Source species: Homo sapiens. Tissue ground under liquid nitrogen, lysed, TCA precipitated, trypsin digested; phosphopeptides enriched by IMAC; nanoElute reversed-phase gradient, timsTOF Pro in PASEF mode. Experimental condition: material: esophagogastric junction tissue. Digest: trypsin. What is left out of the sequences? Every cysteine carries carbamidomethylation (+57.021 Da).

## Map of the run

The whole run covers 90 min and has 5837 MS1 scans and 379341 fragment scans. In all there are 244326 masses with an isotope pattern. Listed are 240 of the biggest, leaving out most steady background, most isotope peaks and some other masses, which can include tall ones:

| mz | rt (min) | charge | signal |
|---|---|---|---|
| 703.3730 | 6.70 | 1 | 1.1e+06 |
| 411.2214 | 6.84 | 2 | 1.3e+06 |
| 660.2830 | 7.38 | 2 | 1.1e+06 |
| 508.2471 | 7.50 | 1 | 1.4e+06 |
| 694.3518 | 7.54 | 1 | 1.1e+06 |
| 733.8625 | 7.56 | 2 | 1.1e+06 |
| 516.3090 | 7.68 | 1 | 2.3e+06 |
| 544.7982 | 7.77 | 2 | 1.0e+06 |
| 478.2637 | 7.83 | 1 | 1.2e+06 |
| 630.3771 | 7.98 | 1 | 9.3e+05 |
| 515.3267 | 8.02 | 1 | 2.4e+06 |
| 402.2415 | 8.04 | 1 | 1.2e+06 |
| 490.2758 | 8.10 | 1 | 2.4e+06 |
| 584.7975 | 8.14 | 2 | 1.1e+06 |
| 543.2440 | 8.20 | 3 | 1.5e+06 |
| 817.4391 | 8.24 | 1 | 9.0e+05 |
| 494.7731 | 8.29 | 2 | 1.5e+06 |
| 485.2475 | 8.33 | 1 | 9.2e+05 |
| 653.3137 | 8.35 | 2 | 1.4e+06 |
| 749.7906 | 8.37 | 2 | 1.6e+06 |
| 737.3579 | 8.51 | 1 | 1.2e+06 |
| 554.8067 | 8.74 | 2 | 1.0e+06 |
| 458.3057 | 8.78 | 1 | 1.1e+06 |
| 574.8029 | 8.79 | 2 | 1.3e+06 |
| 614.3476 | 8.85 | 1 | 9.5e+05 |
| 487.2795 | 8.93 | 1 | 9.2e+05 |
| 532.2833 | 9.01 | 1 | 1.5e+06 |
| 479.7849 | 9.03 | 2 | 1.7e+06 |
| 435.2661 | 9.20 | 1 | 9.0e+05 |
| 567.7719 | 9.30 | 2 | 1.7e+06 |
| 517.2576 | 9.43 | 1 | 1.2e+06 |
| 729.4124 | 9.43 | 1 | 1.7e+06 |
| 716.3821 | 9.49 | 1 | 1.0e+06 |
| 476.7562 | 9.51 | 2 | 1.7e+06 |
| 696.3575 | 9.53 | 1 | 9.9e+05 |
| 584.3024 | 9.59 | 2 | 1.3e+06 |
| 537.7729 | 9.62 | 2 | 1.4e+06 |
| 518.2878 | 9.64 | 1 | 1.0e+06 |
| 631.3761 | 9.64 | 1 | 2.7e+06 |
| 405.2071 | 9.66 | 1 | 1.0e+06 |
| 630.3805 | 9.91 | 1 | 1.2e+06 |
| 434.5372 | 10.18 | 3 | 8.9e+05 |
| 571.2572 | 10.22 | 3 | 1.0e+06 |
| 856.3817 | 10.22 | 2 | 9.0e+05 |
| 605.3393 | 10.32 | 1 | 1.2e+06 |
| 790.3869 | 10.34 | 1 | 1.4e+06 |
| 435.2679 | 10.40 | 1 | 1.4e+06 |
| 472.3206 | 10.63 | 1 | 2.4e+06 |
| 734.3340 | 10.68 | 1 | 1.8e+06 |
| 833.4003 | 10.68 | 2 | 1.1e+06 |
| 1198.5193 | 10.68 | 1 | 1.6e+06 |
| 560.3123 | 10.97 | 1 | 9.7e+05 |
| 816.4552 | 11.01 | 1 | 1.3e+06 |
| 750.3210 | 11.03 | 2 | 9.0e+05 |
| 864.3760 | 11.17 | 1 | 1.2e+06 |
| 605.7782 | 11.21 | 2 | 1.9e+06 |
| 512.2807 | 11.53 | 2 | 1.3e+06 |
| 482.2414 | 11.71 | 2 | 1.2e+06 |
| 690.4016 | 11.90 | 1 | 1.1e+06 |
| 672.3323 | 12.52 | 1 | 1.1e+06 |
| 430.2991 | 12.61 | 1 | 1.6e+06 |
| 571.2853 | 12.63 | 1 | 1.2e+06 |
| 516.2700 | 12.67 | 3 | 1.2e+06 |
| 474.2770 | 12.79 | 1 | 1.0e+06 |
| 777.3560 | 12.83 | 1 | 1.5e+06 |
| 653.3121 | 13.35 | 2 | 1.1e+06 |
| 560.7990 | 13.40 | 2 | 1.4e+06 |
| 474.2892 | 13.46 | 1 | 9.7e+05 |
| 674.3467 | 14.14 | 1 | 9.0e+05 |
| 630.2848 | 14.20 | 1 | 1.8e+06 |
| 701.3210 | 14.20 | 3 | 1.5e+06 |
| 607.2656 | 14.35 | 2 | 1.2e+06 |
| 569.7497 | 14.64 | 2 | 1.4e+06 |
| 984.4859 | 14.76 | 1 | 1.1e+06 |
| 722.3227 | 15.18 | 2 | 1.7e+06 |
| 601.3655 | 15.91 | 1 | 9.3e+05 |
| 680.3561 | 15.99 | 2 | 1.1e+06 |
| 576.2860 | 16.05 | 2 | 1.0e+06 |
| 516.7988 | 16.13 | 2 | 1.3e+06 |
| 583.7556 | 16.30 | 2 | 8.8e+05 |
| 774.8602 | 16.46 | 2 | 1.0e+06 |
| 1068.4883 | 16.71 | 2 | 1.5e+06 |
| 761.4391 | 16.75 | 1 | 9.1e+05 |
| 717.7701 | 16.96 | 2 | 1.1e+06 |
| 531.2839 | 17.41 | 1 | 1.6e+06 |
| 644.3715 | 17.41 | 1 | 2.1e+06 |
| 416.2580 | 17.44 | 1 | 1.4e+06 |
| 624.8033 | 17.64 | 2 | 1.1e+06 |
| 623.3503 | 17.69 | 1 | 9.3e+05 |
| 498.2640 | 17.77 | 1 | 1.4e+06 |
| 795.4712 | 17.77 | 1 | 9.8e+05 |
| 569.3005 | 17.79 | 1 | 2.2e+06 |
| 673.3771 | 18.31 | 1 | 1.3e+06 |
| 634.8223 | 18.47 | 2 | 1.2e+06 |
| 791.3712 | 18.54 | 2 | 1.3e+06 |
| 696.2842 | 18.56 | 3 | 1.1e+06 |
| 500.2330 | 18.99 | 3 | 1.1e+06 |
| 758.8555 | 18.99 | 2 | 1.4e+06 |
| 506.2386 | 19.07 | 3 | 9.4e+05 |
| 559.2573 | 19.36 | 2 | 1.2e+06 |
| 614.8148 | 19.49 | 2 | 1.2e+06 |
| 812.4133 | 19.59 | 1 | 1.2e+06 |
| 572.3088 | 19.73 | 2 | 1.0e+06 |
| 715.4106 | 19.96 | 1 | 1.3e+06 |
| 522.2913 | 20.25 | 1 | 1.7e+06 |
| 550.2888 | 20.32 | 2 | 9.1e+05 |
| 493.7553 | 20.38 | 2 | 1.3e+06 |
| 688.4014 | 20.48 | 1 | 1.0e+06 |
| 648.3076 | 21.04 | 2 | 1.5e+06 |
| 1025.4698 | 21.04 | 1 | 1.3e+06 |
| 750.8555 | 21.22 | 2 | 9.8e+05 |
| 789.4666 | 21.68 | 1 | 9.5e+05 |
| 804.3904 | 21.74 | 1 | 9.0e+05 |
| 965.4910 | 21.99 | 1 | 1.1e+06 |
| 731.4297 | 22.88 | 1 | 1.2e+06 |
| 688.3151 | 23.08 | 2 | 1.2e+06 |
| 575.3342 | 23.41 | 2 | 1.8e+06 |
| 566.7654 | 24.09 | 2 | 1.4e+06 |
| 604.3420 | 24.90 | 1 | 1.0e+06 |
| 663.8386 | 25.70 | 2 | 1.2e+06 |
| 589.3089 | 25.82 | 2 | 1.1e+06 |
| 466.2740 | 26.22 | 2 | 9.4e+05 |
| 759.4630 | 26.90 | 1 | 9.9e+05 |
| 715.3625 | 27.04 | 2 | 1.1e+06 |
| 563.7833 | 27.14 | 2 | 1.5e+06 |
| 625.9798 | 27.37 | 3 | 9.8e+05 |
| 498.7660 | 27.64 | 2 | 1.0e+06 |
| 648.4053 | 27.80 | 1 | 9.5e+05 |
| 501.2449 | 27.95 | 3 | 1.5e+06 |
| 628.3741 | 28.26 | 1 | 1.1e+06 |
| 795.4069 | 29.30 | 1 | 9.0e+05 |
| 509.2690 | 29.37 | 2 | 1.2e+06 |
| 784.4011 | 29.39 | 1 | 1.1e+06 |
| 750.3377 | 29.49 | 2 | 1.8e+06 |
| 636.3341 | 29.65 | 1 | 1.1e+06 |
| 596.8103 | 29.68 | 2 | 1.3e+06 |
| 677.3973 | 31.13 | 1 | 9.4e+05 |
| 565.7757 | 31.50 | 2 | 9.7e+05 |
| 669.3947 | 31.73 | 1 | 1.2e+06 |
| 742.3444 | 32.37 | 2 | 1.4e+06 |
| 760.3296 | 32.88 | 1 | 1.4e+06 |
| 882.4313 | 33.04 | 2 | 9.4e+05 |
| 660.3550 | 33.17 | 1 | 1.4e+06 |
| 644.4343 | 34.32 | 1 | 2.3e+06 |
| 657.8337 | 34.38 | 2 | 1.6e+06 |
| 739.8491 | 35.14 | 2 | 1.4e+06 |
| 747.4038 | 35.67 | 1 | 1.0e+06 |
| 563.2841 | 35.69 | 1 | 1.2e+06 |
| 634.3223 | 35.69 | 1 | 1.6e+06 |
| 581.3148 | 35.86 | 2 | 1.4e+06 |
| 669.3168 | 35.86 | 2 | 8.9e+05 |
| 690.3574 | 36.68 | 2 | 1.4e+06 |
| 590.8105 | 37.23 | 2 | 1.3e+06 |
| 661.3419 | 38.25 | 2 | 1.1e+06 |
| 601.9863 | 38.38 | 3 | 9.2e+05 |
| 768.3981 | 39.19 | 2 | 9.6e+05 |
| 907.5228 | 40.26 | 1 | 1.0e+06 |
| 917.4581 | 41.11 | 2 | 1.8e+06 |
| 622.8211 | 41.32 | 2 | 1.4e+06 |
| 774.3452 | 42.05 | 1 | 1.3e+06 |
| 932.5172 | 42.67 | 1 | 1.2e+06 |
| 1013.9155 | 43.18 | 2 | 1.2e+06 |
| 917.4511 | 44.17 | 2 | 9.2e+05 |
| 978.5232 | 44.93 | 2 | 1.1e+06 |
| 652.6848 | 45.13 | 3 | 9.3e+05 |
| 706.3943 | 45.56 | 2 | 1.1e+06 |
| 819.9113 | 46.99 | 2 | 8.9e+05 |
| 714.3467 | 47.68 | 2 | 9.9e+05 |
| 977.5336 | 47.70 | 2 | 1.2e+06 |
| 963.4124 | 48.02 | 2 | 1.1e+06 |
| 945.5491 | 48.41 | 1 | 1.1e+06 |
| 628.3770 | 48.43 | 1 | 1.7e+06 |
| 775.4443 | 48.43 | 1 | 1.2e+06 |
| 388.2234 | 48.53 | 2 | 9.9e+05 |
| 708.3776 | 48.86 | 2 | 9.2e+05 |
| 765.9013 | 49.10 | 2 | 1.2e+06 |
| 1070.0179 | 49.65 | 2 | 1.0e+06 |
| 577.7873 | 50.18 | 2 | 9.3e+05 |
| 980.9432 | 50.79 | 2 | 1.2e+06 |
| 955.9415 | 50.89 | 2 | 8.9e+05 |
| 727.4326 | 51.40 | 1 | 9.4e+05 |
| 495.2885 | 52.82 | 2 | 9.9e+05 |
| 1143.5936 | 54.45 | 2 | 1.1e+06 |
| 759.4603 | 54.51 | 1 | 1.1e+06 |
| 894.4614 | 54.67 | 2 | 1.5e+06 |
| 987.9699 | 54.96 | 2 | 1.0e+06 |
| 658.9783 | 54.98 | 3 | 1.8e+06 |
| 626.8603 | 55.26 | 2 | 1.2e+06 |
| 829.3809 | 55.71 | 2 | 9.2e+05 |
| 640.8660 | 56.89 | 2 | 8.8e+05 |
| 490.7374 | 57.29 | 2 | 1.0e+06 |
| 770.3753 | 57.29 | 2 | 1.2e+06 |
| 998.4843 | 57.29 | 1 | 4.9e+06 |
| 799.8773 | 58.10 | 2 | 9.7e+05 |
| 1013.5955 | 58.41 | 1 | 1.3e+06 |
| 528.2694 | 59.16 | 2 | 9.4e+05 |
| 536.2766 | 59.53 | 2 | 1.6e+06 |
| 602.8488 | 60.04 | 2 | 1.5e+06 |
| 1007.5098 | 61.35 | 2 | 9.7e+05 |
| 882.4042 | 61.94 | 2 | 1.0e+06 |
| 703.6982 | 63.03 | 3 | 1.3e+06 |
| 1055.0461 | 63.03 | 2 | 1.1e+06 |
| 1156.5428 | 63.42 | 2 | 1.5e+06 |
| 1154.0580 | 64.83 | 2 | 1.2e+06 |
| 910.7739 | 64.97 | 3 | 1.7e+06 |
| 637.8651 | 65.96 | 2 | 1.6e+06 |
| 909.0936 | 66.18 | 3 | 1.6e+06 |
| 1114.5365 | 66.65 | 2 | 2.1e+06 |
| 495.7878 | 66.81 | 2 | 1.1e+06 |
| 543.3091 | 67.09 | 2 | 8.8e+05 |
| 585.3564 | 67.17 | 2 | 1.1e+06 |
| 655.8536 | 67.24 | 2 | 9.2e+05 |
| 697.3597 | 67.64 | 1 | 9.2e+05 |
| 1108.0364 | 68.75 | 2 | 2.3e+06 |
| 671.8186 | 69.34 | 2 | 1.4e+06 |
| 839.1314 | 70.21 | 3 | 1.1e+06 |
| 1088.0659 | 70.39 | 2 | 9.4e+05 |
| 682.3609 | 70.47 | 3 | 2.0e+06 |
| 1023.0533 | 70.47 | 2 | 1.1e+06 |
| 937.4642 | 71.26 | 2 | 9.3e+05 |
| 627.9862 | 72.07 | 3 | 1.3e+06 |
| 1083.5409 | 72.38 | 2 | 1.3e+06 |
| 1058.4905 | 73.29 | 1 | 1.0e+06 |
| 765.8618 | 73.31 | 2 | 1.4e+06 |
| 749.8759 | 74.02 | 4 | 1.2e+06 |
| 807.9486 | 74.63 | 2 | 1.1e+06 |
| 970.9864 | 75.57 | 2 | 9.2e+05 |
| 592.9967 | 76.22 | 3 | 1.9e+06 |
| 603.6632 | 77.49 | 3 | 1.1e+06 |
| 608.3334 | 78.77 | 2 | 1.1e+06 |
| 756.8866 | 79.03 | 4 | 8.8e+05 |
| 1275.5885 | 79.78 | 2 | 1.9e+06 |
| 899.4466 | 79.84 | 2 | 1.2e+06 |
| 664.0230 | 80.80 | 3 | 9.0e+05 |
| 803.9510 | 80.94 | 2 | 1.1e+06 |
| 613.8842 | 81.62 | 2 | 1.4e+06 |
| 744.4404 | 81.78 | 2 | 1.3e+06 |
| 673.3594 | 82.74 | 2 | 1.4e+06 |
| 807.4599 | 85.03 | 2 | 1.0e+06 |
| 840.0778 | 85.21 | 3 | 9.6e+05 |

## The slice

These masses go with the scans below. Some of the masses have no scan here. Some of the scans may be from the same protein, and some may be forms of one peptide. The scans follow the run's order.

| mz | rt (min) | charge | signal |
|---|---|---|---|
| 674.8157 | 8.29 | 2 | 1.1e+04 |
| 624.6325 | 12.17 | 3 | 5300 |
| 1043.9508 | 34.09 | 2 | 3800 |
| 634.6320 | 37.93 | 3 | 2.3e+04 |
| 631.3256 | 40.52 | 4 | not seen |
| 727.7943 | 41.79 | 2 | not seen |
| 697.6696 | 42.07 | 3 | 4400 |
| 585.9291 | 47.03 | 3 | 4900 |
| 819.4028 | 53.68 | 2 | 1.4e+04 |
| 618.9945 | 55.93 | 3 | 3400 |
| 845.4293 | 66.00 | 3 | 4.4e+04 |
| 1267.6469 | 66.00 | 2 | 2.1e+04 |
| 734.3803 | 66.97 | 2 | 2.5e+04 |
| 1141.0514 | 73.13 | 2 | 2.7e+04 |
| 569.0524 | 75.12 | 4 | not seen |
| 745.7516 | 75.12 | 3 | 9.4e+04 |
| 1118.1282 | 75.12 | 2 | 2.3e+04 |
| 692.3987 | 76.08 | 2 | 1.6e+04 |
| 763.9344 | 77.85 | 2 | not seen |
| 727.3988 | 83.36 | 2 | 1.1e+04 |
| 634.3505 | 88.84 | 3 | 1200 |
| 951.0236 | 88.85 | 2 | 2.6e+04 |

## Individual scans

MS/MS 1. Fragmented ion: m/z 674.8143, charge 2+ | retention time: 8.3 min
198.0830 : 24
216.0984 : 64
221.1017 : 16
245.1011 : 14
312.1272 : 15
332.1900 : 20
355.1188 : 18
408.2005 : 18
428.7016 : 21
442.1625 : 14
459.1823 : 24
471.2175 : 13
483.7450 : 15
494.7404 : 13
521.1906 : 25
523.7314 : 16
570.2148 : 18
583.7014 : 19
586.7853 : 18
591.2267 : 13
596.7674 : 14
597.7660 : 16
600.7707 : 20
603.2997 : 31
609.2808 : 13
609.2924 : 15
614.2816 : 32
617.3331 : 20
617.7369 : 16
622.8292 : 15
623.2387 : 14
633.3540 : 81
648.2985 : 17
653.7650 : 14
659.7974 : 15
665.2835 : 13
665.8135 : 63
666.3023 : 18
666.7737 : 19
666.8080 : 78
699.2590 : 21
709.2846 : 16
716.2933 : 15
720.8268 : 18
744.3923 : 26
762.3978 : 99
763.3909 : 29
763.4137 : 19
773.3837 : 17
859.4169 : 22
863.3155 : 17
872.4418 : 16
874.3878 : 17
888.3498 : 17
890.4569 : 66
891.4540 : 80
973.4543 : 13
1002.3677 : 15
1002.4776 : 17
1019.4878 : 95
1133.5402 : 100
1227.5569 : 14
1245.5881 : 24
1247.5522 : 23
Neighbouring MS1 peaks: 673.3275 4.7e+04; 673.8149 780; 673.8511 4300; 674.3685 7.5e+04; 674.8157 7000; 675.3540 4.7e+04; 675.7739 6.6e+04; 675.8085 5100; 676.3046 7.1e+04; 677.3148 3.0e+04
Peak identities: y3 332.19, y6 633.35, y7 762.40, y8 890.46, y9 1019.49, y10 1133.54, b2 216.10, b4 459.18, y7-H2O 744.39, y8-H2O 872.44, y9-NH3 1002.48, y11-NH3^2+ 609.28, b3-H2O 312.13, b5-NH3 570.21, b6-NH3 699.26, precursor-H2O^2+ 665.81, precursor-NH3^2+ 666.30
Candidate peptides: {"NTNEQESTLGQK": "99%"}

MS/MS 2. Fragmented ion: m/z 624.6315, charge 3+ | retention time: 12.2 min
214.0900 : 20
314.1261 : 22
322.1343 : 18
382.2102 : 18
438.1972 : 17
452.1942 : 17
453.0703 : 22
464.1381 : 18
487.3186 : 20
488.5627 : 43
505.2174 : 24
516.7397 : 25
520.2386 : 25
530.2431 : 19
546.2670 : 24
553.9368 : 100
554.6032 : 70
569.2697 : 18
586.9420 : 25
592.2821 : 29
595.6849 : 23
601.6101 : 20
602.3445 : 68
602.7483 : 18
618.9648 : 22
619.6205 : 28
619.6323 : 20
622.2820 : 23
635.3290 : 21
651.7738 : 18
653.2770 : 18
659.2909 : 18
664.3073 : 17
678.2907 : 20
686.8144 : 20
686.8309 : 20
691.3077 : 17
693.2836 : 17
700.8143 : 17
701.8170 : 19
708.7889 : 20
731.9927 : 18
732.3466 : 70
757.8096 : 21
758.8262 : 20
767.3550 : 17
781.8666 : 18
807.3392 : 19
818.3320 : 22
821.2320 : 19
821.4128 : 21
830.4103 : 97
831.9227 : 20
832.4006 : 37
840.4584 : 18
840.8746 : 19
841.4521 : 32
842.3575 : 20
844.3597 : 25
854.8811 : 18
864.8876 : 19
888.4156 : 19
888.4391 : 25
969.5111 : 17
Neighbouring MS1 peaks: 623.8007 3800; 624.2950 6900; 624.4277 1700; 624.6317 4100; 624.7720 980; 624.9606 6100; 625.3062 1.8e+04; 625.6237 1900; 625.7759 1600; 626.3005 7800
Peak identities: y4 487.32, y5 602.34, y7 840.46, y8 969.51, y12^2+ 732.35, y13^2+ 781.87, y14^2+ 830.41, y14^3+ 553.94, y15^3+ 592.28, b5 546.27, b8^2+ 452.19, b12^2+ 693.28, y14-H2O^2+ 821.41, b15-NH3^2+ 854.88, precursor-NH3^3+ 618.96, int PVHNNE 691.31
Candidate peptides: {"PDPVHNNEETHDQVLK": "99%"}

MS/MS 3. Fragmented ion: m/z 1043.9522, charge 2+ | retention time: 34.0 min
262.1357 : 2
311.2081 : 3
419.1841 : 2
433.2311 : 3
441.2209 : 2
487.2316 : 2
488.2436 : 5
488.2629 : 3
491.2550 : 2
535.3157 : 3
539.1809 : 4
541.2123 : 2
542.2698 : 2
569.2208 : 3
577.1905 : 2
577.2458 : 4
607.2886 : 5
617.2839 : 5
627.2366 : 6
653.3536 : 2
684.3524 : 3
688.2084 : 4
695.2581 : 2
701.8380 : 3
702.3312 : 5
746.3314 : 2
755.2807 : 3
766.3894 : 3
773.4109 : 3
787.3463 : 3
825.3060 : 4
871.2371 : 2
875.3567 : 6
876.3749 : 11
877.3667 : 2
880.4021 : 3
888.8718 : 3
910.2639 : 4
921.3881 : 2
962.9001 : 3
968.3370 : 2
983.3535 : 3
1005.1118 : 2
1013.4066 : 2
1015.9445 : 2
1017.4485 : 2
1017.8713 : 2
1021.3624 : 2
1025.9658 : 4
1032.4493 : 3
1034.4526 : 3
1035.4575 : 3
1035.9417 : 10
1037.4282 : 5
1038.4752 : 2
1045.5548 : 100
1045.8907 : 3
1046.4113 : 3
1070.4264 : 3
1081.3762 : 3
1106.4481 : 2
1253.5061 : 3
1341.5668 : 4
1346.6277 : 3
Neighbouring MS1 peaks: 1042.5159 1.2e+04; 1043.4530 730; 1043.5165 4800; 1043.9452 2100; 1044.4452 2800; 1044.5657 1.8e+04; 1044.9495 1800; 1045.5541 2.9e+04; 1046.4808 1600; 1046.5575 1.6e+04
Peak identities: y4 488.24, y5 617.28, y6 746.33, y7 875.36, y9 1017.45, y16^2+ 888.87, b5 627.24, b6 755.28, b9 1070.43, b12 1341.57, b7-NH3 825.31
Candidate peptides: {"YFDNSQSLDAAEEEPSER": "90%"}

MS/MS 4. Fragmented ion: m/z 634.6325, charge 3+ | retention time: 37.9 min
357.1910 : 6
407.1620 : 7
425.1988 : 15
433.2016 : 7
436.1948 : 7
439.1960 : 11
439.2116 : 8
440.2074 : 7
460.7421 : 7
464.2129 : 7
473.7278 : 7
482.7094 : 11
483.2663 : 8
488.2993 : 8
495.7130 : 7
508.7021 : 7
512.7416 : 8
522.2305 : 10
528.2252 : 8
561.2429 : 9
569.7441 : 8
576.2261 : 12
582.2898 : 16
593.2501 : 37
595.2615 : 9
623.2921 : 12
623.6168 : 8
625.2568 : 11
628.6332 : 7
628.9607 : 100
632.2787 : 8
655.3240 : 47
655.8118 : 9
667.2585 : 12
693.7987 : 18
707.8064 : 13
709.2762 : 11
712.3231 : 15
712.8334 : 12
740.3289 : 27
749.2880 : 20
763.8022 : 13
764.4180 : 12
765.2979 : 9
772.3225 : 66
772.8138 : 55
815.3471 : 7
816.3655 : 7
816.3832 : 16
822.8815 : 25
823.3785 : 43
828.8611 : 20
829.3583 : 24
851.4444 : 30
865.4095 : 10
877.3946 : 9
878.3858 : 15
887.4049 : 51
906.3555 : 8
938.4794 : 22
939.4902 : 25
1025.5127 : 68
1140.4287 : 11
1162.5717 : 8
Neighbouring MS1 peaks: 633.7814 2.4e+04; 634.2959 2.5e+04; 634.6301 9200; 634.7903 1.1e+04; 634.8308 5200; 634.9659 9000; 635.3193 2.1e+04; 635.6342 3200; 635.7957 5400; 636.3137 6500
Peak identities: y4 488.30, y6 764.42, y7 851.44, y8 938.48, y9 1025.51, y10 1162.57, y11^2+ 655.32, y12^2+ 712.83, y14^2+ 822.88, y15^2+ 887.40, b5 593.25, b6 740.33, b7 877.39, b7^2+ 439.20, b8^2+ 482.71, b10^2+ 569.74, b12^2+ 707.81, b13^2+ 772.32, b14^2+ 828.86, b15^2+ 878.39, y8-H2O^2+ 460.74, b5-NH3 576.23, b11-H2O^2+ 625.26, b13-NH3^2+ 763.80, precursor-H2O^3+ 628.63, precursor-NH3^3+ 628.96, y14^2+ iso1 823.38, b14^2+ iso1 829.36, y8 iso1 939.49
Candidate peptides: {"KEGYDFHSSSEFEIVK": "99%"}

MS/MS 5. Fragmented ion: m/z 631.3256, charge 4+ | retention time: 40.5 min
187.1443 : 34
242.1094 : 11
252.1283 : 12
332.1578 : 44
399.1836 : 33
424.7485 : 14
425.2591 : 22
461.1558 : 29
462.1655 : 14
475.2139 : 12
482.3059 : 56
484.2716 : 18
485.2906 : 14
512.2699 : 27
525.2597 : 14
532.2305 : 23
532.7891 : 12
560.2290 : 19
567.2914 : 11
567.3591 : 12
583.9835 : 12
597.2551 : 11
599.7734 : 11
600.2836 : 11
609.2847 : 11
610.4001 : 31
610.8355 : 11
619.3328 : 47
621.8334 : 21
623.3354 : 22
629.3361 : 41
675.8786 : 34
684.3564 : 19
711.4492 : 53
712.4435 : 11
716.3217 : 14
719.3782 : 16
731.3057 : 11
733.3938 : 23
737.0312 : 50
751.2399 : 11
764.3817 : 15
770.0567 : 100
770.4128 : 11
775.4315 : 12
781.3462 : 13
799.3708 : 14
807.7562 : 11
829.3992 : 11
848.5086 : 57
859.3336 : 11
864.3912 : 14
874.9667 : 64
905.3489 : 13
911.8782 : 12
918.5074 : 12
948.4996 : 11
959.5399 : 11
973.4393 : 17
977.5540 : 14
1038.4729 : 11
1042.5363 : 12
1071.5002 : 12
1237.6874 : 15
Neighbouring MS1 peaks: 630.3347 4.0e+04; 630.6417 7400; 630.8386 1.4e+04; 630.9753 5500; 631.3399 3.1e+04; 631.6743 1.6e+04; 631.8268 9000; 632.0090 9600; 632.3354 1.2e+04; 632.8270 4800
Peak identities: y4 482.31, y5 610.40, y6 711.45, y7 848.51, y8 977.55, y10 1237.69, y10^2+ 619.33, y11^2+ 675.88, y12^2+ 733.39, y15^2+ 874.97, y16^3+ 629.34, y18^3+ 737.03, y19^3+ 770.06, y20^3+ 807.76, y8-H2O 959.54, a2 187.14, int PSVD 399.18, int CYH 461.16, int PSVDI 512.27, int VCYH 560.23
Candidate peptides: {"TIVCYHPSVDIPYEHTKPIPR": "99%"}

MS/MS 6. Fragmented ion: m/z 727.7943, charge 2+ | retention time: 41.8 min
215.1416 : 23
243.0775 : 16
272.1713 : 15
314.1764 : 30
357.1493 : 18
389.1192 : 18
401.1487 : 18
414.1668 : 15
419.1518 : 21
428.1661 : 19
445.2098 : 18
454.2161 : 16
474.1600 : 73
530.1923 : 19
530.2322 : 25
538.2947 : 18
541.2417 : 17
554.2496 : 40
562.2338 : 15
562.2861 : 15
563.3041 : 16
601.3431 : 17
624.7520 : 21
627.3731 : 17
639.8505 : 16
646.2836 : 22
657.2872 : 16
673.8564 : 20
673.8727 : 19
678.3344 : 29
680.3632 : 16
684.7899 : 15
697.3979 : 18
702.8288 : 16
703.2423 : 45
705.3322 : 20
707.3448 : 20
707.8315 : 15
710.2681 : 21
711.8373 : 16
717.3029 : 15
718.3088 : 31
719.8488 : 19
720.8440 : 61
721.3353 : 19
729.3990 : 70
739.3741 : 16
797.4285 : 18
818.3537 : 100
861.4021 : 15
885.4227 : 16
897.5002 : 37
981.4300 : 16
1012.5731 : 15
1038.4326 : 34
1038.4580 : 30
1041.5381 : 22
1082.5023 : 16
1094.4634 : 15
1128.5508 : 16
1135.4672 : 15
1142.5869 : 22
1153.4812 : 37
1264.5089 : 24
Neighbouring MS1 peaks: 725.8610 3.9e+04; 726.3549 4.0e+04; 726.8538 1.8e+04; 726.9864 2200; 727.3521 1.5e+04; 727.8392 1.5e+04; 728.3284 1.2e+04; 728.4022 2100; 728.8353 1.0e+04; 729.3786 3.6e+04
Peak identities: y4 554.25, y5 717.30, y6 818.35, y7 981.43, y8 1038.43, b4 474.16, y9-NH3 1135.47, y10-NH3 1264.51
Candidate peptides: {"[+42.0106]-MENGYTYEDYK": "99%"}

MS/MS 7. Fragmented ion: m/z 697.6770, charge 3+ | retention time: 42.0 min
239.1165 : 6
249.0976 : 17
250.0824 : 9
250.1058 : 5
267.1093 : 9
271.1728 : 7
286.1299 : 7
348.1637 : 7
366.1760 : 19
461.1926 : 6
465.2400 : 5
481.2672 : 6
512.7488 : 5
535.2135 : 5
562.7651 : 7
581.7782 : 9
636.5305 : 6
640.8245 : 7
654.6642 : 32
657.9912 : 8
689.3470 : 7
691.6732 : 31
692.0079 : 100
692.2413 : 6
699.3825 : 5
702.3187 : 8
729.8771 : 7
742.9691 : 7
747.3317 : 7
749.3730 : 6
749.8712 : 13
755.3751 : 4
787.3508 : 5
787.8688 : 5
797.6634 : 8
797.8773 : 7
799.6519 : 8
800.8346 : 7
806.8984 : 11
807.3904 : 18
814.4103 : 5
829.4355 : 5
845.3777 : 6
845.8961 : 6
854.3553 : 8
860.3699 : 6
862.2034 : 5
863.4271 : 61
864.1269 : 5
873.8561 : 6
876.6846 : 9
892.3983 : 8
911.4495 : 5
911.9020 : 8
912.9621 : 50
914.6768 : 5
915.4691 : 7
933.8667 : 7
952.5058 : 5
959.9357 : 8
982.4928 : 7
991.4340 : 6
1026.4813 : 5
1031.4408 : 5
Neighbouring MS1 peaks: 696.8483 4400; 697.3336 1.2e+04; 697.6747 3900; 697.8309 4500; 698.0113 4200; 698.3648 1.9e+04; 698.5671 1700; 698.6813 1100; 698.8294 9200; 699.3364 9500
Peak identities: y8 911.45, y9 1026.48, y13^2+ 749.37, y15^2+ 863.43, y16^2+ 912.96, y17^3+ 654.66, b2 267.11, b3 366.18, y14-H2O^2+ 797.88, b2-H2O 249.10, b3-H2O 348.16, b10-H2O^2+ 581.78, precursor-H2O^3+ 691.67, precursor-NH3^3+ 692.01
Candidate peptides: {"EHVIDAFRPDVTSSSFQR": "90%"}

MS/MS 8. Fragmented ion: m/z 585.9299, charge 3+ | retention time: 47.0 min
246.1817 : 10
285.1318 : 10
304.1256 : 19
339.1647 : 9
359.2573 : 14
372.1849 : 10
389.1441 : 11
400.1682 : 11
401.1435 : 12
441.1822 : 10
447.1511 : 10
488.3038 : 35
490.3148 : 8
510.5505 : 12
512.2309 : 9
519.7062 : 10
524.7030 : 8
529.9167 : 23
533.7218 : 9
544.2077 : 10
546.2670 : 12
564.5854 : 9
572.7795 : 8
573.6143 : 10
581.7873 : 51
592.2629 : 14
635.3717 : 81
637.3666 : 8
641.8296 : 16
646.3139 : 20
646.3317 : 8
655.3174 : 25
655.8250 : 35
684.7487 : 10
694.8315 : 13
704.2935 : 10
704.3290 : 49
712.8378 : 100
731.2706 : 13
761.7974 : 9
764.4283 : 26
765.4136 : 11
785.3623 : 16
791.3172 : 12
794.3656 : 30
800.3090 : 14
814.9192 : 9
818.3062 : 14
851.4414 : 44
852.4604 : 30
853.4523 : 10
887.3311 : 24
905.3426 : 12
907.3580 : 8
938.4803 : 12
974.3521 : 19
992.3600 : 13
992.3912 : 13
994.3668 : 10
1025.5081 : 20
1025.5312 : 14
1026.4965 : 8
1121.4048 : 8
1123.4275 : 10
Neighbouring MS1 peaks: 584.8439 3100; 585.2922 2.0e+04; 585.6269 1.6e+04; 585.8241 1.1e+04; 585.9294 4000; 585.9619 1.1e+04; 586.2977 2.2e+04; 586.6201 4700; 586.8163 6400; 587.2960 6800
Relative to scan 4, the neutral mass is about 146.11 Da lighter. The peaks in common include scan 4's y4, y6, y7, y8, y9, y11^2+ and y12^2+. Moved by the same mass: that scan's b5 to 447.15 (b4 here), b7 to 731.27 (b6 here).
Peak identities: y2 246.18, y3 359.26, y4 488.30, y5 635.37, y6 764.43, y7 851.44, y8 938.48, y9 1025.51, y10^2+ 581.79, y11^2+ 655.32, y12^2+ 712.84, y13^2+ 794.37, y13^3+ 529.92, b4 447.15, b6 731.27, b7 818.31, b8 905.34, b9 992.36, b10 1121.40, y10-H2O^2+ 572.78, y11-H2O^2+ 646.31, y12-NH3^2+ 704.33, y13-H2O^2+ 785.36, b7-H2O 800.31, b8-H2O 887.33, b9-H2O 974.35, a3 304.13, int FH 285.13, y11^2+ iso1 655.83
Candidate peptides: {"[-18.0106]-EGYDFHSSSEFEIVK": "60%"}

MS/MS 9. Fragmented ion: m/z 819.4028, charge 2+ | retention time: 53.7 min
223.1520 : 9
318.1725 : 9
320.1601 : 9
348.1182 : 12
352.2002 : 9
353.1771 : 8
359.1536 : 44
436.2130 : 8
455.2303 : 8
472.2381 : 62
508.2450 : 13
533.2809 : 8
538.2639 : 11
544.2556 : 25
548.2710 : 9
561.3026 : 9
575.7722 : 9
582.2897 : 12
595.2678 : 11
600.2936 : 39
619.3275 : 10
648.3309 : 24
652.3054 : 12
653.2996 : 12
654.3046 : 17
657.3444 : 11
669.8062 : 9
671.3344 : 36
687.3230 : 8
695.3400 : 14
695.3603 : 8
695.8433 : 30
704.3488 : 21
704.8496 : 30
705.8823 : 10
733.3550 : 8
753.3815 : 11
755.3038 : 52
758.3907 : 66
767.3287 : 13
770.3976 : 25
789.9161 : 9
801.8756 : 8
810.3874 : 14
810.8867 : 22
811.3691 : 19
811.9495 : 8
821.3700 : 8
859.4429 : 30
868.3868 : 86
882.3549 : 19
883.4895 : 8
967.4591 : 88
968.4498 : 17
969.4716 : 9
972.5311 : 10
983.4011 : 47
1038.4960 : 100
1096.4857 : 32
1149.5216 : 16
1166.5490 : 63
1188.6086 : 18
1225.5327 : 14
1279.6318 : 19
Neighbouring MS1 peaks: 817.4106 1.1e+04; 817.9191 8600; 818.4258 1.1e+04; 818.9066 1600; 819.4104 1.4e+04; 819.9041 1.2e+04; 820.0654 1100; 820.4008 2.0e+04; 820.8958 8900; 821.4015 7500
Peak identities: y4 508.25, y5 595.27, y6 755.30, y7 868.39, y8 967.46, y9 1038.50, y10 1166.55, y11 1279.63, y12^2+ 704.35, b3 359.15, b4 472.24, b5 600.29, b6 671.33, b7 770.40, b8 883.49, y10-NH3 1149.52, y12-H2O^2+ 695.34, y12-NH3^2+ 695.84, b5-H2O 582.29, b6-NH3 654.30, b7-NH3 753.38, precursor-H2O^2+ 810.39, precursor-NH3^2+ 810.89, y12^2+ iso1 704.85
Candidate peptides: {"TEQLQAVLCSTMEK": "99%"}
Probably co-isolated: GVYMTDITPQGVAMR, 2+, precursor 819.90. Ions: b3 320.16, y5 533.28, y7 758.39, y8 859.44, y9 972.53

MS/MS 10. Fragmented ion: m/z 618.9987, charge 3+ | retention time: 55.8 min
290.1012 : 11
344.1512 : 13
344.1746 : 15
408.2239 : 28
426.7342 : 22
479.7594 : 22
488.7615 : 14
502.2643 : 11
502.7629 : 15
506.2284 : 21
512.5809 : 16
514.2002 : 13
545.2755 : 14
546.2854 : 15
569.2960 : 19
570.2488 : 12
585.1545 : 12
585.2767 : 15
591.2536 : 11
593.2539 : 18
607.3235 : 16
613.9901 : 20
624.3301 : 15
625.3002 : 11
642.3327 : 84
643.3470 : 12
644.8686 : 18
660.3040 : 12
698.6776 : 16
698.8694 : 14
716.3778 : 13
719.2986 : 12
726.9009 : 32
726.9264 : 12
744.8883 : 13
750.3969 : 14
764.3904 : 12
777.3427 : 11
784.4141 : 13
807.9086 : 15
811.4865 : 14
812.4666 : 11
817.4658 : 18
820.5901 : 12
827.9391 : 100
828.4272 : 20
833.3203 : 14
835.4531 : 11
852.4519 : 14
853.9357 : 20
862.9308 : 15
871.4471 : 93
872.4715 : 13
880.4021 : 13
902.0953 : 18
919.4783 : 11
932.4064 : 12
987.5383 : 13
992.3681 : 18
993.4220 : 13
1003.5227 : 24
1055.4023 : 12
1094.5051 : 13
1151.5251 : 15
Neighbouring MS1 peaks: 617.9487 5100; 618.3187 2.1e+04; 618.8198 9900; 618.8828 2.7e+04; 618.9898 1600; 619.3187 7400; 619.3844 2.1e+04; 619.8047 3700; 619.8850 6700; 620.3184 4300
Peak identities: y3 408.22, y4 545.28, y5 642.33, y7 852.45, y7^2+ 426.73, y12^2+ 726.90, y13^2+ 784.41, y14^2+ 827.94, y15^2+ 871.45, b9 1003.52, b9^2+ 502.26, b11^2+ 607.32, y5-NH3 625.30, y7-NH3 835.45, y11-NH3^2+ 644.87, y15-NH3^2+ 862.93, int SDFR 506.23
Candidate peptides: {"LSSDFRPSLPLPHFNK": "99%"}

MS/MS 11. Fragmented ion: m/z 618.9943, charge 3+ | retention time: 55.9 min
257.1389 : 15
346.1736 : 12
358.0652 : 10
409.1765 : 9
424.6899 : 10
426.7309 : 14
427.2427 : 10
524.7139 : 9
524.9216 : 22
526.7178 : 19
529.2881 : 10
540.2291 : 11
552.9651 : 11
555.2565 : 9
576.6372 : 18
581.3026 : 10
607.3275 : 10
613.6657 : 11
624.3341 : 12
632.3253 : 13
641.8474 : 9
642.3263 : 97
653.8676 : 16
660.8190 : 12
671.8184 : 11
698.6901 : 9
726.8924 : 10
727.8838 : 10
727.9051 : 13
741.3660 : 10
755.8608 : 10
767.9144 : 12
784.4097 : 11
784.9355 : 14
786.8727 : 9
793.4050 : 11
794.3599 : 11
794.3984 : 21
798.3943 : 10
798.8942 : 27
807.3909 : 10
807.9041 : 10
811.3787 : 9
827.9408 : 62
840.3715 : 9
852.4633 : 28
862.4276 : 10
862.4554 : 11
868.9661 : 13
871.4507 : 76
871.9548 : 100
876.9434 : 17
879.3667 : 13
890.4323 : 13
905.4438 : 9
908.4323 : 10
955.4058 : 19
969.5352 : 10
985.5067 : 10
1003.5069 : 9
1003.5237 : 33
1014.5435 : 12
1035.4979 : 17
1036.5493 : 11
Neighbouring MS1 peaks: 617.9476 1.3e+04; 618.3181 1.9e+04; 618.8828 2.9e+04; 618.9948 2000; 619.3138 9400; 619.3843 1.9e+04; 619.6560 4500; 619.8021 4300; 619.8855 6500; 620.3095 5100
Same precursor as scan 10 and at about the same time. Shared peaks include that scan's b11^2+, y5, y7, y7^2+, y12^2+, y13^2+, y14^2+ and y15^2+.
Peak identities: y5 642.33, y7 852.46, y7^2+ 426.73, y12^2+ 726.89, y13^2+ 784.41, y14^2+ 827.94, y15^2+ 871.45, y15^3+ 581.30, b8 890.43, b9 1003.52, b11^2+ 607.33, y15-H2O^2+ 862.46, b9-H2O 985.51, y15^2+ iso1 871.95
Candidate peptides: {"LSSDFRPSLPLPHFNK": "90%"}

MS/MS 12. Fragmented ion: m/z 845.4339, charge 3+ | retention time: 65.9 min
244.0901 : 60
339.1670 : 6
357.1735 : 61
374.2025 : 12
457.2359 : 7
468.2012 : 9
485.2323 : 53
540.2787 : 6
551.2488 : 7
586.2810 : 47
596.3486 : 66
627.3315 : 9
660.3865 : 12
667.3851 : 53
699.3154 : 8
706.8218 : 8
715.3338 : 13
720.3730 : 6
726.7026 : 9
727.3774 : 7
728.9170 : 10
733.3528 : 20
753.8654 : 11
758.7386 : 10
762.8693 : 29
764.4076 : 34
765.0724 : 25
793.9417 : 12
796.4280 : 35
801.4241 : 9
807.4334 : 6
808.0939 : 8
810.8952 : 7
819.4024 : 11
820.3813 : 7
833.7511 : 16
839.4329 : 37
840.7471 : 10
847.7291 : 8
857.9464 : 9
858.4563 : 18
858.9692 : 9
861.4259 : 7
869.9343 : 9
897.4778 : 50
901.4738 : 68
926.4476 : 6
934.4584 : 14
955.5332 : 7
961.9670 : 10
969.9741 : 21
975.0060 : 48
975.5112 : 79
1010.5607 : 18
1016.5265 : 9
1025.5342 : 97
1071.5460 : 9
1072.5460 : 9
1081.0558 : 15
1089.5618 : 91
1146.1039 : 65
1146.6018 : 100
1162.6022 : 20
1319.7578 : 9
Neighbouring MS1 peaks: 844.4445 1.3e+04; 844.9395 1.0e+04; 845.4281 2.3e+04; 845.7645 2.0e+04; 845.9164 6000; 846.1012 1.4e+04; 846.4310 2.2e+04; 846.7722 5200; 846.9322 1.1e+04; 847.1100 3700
Peak identities: y5 596.35, y6 667.39, y7 796.43, y8 897.48, y9 1010.56, y12 1319.76, y12^2+ 660.39, y13^2+ 728.92, y16^2+ 901.47, y17^2+ 975.01, y18^2+ 1025.53, y19^2+ 1089.56, y20^2+ 1146.10, y20^3+ 764.41, b2 244.09, b3 357.17, b4 485.23, b5 586.28, b6 733.35, b7 820.38, b13^2+ 762.87, b14^2+ 819.40, b15^2+ 869.93, b16^2+ 934.46, b17^2+ 969.97, y18-H2O^2+ 1016.53, y19-NH3^2+ 1081.06, b3-H2O 339.17, b4-NH3 468.20, b6-H2O 715.33, b13-H2O^2+ 753.87, b14-NH3^2+ 810.90, b15-NH3^2+ 861.43, a4 457.24, precursor-H2O^3+ 839.43, y17^2+ iso1 975.51, y20^2+ iso1 1146.60
Candidate peptides: {"DQLQTFSEEHPVLLTEAPLNPR": "99%"}

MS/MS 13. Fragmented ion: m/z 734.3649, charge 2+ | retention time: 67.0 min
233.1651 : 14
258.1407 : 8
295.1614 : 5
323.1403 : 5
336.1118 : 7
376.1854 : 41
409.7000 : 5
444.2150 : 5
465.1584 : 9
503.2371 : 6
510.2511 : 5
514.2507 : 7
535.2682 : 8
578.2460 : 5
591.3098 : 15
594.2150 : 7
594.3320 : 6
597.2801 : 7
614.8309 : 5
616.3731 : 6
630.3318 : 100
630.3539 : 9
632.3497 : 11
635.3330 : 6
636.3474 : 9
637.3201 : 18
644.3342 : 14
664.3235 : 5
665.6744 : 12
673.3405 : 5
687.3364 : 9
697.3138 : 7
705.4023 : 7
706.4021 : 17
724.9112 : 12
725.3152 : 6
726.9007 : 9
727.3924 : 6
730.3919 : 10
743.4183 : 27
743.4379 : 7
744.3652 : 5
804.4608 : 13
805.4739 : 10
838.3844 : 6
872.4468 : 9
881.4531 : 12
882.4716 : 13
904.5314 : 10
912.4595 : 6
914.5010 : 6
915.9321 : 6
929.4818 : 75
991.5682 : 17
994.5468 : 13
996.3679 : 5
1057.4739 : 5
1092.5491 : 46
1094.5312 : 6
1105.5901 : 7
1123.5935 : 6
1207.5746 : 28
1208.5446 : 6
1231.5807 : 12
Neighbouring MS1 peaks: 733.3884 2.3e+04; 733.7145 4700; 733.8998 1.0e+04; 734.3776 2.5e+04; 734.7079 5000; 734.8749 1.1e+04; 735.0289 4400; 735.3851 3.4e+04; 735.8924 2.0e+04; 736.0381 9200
Peak identities: y5 630.33, y6 743.42, y7 872.45, y8 929.48, y9 1092.55, y10 1207.57, b3 376.19, b6 725.32, b7 838.38, y8-NH3 912.46, a2 233.17, a6 697.31, int DYGE 465.16
Candidate peptides: {"IFDYGEIPNFPR": "99%"}

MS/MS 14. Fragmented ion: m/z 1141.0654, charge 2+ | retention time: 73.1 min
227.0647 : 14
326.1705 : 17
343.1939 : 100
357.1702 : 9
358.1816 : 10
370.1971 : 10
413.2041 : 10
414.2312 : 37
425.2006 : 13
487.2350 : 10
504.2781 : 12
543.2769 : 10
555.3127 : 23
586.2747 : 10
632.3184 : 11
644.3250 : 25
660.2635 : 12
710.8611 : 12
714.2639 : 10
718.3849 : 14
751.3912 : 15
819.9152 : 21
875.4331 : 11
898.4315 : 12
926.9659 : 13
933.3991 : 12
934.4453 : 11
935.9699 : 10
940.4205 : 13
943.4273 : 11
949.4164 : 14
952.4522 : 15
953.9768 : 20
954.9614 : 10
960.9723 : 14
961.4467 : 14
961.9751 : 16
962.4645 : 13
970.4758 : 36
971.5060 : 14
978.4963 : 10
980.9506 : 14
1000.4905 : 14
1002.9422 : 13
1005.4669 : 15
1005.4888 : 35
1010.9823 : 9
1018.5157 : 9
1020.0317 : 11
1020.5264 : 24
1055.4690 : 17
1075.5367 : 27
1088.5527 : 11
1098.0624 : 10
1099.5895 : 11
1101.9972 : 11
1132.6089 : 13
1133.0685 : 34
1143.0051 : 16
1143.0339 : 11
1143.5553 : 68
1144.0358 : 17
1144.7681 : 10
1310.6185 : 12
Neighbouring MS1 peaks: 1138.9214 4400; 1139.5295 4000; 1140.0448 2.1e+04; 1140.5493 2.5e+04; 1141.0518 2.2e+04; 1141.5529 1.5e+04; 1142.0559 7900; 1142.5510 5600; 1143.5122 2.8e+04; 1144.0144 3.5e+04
Against scan 12, this peptide measures about 253.16 Da lighter. Shared peaks include scan 12's b3, b5 and b16^2+. Moved by the same mass: scan 12's y5 to 343.19 (y3 here), y6 to 414.23 (y4 here), y7 to 543.28 (y5 here), y8 to 644.33 (y6 here).
Peak identities: y3 343.19, y4 414.23, y5 543.28, y6 644.33, b3 357.17, b5 586.27, b8 949.42, b16^2+ 934.45, b18^2+ 1018.52, y3-NH3 326.17, y17-H2O^2+ 953.98, b2-NH3 227.06, b17-H2O^2+ 960.97, b17-NH3^2+ 961.45
Candidate peptides: {"DQLQTFSEEHPVLLTEAPLN": "85%"}

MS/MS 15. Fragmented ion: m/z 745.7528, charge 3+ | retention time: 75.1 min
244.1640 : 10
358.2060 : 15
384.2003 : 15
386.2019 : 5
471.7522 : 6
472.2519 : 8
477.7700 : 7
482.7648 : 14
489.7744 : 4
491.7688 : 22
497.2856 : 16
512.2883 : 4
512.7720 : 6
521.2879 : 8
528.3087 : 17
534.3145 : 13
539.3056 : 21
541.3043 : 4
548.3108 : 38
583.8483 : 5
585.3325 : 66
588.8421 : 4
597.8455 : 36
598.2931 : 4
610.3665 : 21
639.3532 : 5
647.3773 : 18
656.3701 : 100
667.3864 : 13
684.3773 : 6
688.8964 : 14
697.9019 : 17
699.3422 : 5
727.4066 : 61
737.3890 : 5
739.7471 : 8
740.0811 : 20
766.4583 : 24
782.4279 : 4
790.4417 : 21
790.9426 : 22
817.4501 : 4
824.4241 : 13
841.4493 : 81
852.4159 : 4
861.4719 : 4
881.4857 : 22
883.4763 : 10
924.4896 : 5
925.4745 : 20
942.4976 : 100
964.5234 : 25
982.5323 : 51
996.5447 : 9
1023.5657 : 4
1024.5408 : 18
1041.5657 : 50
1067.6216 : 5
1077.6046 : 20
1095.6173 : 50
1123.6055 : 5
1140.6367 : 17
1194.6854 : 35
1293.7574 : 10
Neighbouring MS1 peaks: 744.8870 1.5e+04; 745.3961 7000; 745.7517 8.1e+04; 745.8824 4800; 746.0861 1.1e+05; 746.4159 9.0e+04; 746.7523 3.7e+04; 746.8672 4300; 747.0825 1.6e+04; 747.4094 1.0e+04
Peak identities: y2 244.16, y3 358.21, y5 528.31, y6 585.33, y7 656.37, y8 727.41, y9 841.45, y10 942.50, y10^2+ 471.75, y11 1041.57, y11^2+ 521.29, y12 1140.64, b3 384.20, b4 497.29, b5 610.37, b6 667.39, b7 766.46, b8 881.49, b9 982.53, b9^2+ 491.77, b10 1095.62, b10^2+ 548.31, b11 1194.69, b11^2+ 597.85, b12 1293.76, b12^2+ 647.38, b13^2+ 697.90, b15^2+ 790.44, b20^2+ 996.54, y9-NH3 824.42, y10-H2O 924.49, y10-NH3 925.47, y11-NH3 1024.54, y11-NH3^2+ 512.77, y12-NH3 1123.61, y18-NH3^2+ 861.47, b9-H2O 964.52, b9-H2O^2+ 482.76, b10-H2O 1077.60, b10-H2O^2+ 539.31, b11-H2O^2+ 588.84, b13-H2O^2+ 688.90, b16-NH3^2+ 817.45, a10 1067.62, precursor-H2O^3+ 739.75, precursor-NH3^3+ 740.08, int VTNA 386.20, b15^2+ iso1 790.94
Candidate peptides: {"VFHLLGVDTLVVTNAAGGLNPK": "99%"}

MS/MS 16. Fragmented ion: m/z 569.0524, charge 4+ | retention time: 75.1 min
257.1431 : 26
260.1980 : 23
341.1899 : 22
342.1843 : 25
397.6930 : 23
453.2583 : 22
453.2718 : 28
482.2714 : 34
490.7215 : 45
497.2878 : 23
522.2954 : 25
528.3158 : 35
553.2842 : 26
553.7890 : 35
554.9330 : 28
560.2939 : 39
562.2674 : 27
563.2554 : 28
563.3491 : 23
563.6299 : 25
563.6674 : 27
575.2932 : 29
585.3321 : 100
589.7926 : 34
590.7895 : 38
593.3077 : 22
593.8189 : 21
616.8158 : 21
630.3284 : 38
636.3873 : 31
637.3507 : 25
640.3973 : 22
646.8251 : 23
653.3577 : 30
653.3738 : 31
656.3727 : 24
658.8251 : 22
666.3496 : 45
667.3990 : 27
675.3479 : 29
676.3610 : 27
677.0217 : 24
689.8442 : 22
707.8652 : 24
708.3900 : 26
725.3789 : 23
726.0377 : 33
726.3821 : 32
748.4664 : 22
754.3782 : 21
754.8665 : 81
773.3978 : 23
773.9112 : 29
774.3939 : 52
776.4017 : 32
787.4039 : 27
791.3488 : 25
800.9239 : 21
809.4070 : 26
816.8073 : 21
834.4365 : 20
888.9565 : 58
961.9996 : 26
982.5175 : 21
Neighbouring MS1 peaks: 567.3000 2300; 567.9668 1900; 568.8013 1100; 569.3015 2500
Peak identities: -
Candidate peptides: no reliable match

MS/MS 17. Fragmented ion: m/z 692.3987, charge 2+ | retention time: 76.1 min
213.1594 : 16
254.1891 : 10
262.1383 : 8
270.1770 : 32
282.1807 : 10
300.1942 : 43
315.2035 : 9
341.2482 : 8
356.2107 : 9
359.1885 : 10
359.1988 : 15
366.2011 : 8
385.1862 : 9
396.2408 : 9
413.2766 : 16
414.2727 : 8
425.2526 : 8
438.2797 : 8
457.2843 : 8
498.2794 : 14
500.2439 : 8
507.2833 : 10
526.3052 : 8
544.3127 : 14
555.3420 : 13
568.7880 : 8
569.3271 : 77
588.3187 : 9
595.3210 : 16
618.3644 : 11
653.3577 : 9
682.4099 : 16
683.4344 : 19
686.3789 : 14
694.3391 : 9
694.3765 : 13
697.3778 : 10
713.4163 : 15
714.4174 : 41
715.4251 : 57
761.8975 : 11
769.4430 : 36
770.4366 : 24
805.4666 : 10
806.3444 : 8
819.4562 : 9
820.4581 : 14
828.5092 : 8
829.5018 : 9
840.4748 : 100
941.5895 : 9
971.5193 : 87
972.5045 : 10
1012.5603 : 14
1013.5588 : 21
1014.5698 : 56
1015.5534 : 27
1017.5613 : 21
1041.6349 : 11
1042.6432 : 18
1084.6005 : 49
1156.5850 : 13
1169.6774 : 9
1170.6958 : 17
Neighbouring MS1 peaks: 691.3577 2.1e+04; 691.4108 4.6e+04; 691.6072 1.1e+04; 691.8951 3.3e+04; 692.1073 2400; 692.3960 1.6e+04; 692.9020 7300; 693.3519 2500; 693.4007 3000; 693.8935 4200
Peak identities: y2 262.14, y3 359.19, y5 569.33, y6 682.41, y7 769.44, y8 840.47, y9 971.52, y10 1084.60, b3 300.19, b4 413.28, b5 544.31, b3-H2O 282.18, b5-H2O 526.31
Candidate peptides: {"VSILMASIPLPDK": "99%"}

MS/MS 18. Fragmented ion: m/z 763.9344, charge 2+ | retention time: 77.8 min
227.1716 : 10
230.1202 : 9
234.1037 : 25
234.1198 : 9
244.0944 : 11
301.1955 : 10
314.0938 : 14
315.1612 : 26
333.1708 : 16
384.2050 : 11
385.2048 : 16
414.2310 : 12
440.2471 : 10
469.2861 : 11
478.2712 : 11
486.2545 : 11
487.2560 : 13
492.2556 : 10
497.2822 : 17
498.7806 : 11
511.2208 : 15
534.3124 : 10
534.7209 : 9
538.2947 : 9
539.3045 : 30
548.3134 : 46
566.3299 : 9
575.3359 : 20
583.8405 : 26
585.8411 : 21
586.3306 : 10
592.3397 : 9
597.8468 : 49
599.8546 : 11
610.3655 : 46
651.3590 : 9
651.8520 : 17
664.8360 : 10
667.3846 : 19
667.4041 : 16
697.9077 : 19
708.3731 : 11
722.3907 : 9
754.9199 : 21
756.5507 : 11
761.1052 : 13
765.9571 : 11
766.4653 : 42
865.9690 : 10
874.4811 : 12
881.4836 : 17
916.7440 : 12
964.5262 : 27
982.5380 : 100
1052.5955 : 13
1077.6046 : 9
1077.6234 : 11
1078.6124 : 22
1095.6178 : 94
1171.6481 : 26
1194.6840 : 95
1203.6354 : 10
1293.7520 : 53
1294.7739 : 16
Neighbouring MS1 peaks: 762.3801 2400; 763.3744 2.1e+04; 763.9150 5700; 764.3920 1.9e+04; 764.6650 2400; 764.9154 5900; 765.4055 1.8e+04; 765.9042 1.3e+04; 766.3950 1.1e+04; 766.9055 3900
Compared with scan 15, the neutral mass is about 708.38 Da lighter. Shared peaks include scan 15's b8, b9, b10, b10^2+, b11, b11^2+, b12 and b13^2+.
Peak identities: y3 333.17, b3 384.21, b4 497.28, b5 610.37, b6 667.38, b7 766.47, b8 881.48, b9 982.54, b10 1095.62, b10^2+ 548.31, b11 1194.68, b11^2+ 597.85, b12 1293.75, b13^2+ 697.91, y3-H2O 315.16, y4-H2O 414.23, b9-H2O 964.53, b10-H2O 1077.60, b10-H2O^2+ 539.30, precursor-H2O^2+ 754.92, int LGVD 385.20
Candidate peptides: {"VFHLLGVDTLVVTN": "99%"}

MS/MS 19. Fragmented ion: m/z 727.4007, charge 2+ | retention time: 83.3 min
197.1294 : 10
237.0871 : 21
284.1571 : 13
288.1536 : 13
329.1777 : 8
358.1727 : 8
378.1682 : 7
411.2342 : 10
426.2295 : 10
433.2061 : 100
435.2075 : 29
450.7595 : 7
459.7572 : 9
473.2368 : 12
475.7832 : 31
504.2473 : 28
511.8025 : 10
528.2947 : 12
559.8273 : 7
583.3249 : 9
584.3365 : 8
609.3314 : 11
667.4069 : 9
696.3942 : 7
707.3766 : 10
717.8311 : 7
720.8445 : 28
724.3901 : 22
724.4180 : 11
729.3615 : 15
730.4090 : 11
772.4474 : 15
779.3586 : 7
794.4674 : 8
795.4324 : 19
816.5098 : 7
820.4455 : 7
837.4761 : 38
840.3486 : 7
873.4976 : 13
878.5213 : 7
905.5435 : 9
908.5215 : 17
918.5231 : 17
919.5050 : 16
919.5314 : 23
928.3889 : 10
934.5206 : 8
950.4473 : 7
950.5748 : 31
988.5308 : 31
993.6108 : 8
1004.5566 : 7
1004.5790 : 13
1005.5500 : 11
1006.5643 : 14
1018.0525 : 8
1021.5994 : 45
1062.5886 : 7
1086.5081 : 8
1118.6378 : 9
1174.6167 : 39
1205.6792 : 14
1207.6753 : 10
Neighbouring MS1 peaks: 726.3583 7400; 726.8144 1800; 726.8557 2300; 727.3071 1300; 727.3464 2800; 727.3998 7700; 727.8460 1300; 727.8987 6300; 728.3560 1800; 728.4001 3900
Peak identities: y2 237.09, y4 433.21, y5 504.25, y7 730.41, b8 724.39, b9 837.48, b10 950.57, b11 1021.60, b12 1118.64, b8-NH3 707.38, b9-NH3 820.45, b11-NH3 1004.58, a8 696.39, int PVS 284.16
Candidate peptides: {"GPVTNAAILLAPVSM": "80%"}

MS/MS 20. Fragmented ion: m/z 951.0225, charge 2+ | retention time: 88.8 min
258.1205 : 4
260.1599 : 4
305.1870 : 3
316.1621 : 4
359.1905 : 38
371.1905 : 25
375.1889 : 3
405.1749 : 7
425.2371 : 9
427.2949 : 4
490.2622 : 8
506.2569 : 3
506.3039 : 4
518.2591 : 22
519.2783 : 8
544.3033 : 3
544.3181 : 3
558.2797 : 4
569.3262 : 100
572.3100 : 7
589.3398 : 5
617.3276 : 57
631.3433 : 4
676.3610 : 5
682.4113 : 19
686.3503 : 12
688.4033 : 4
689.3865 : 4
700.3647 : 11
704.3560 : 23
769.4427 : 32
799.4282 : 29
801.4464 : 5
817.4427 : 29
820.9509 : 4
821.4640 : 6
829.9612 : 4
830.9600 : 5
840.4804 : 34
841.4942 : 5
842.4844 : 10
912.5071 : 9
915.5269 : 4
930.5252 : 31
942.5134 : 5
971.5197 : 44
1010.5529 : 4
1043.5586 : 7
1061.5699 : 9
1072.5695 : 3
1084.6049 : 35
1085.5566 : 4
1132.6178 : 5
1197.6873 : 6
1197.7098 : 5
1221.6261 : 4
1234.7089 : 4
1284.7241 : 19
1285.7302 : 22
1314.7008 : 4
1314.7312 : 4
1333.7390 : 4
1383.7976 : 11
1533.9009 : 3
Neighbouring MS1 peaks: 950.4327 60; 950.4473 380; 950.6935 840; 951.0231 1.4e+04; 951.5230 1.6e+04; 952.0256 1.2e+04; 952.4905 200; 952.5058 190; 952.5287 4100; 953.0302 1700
Against scan 17, this peptide measures about 517.25 Da heavier. Shared peaks include scan 17's y3, y5, y6, y7, y8, y9 and y10. Shifted by that mass: that scan's b3 to 817.44 (b7 here), b4 to 930.53 (b8 here), b5 to 1061.57 (b9 here).
Peak identities: y3 359.19, y5 569.33, y6 682.41, y7 769.44, y8 840.48, y9 971.52, y10 1084.60, y11 1197.69, y12 1284.72, y13 1383.80, y15^2+ 829.96, b3 371.19, b4 518.26, b5 617.33, b6 704.36, b7 817.44, b8 930.53, b9 1061.57, y15-H2O^2+ 820.95, b6-H2O 686.35, b7-H2O 799.43, b9-H2O 1043.56, b12-H2O 1314.70, a4 490.26, a6 676.36, precursor-NH3^2+ 942.51, int EQF 405.17, y12 iso1 1285.73
Candidate peptides: {"LEQFVSILMASIPLPDK": "99%"}

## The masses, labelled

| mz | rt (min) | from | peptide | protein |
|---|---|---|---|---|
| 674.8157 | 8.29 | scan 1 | NTNEQESTLGQK | THOC1 |
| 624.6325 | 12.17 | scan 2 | PDPVHNNEETHDQVLK | MRPL42 |
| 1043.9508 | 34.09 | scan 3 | YFDNSQSLDAAEEEPSER | TTC17 |
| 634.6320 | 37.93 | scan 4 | KEGYDFHSSSEFEIVK | ACTR1A |
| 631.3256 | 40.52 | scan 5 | TIVCYHPSVDIPYEHTKPIPR | MRPL42 |
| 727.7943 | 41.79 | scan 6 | [+42.0106]-MENGYTYEDYK | PNP |
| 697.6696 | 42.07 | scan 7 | EHVIDAFRPDVTSSSFQR | TRAF2 |
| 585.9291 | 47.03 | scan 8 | [-18.0106]-EGYDFHSSSEFEIVK (uncertain) | ACTR1A, if the peptide is right |
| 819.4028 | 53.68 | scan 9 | TEQLQAVLCSTMEK | WDR18 |
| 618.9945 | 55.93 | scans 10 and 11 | LSSDFRPSLPLPHFNK | WDR18 |
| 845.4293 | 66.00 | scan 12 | DQLQTFSEEHPVLLTEAPLNPR | ACTR1A |
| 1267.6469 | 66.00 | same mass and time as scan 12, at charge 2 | DQLQTFSEEHPVLLTEAPLNPR | ACTR1A |
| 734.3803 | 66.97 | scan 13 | IFDYGEIPNFPR | PNP |
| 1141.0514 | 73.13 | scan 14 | DQLQTFSEEHPVLLTEAPLN | ACTR1A (or a close relative) |
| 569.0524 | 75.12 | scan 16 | not assigned | - |
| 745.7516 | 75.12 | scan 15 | VFHLLGVDTLVVTNAAGGLNPK | PNP |
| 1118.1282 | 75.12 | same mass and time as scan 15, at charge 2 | VFHLLGVDTLVVTNAAGGLNPK | PNP |
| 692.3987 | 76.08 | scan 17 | VSILMASIPLPDK | PNP |
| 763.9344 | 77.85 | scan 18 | VFHLLGVDTLVVTN | PNP |
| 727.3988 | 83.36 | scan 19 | GPVTNAAILLAPVSM (uncertain) | WDR18, if the peptide is right |
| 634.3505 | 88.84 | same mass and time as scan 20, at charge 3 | LEQFVSILMASIPLPDK | PNP |
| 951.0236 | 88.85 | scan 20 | LEQFVSILMASIPLPDK | PNP |

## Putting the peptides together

- Scans 2 and 5: 2 peptides of Large ribosomal subunit protein mL42 (MRPL42, Q9Y6G3). These scans cover residues 57-93 of its 142 residues.
- Scans 4, 12 and 14: 3 peptides of Alpha-centractin (ACTR1A, P61163). These scans cover residues 97-118 and 200-215 of its 376 residues. 1 of the peptides could also come from a close relative. Scan 8 may belong here too.
- Scans 6, 13, 15, 17, 18 and 20: 6 peptides of Purine nucleoside phosphorylase (PNP, P00491). These scans cover residues 1-11, 47-58, 102-123 and 271-287 of its 289 residues.
- Scans 9, 10 and 11: 2 peptides of WD repeat-containing protein 18 (WDR18, Q9BV38). These scans cover residues 326-341 and 376-389 of its 432 residues. Scan 19 may belong here too.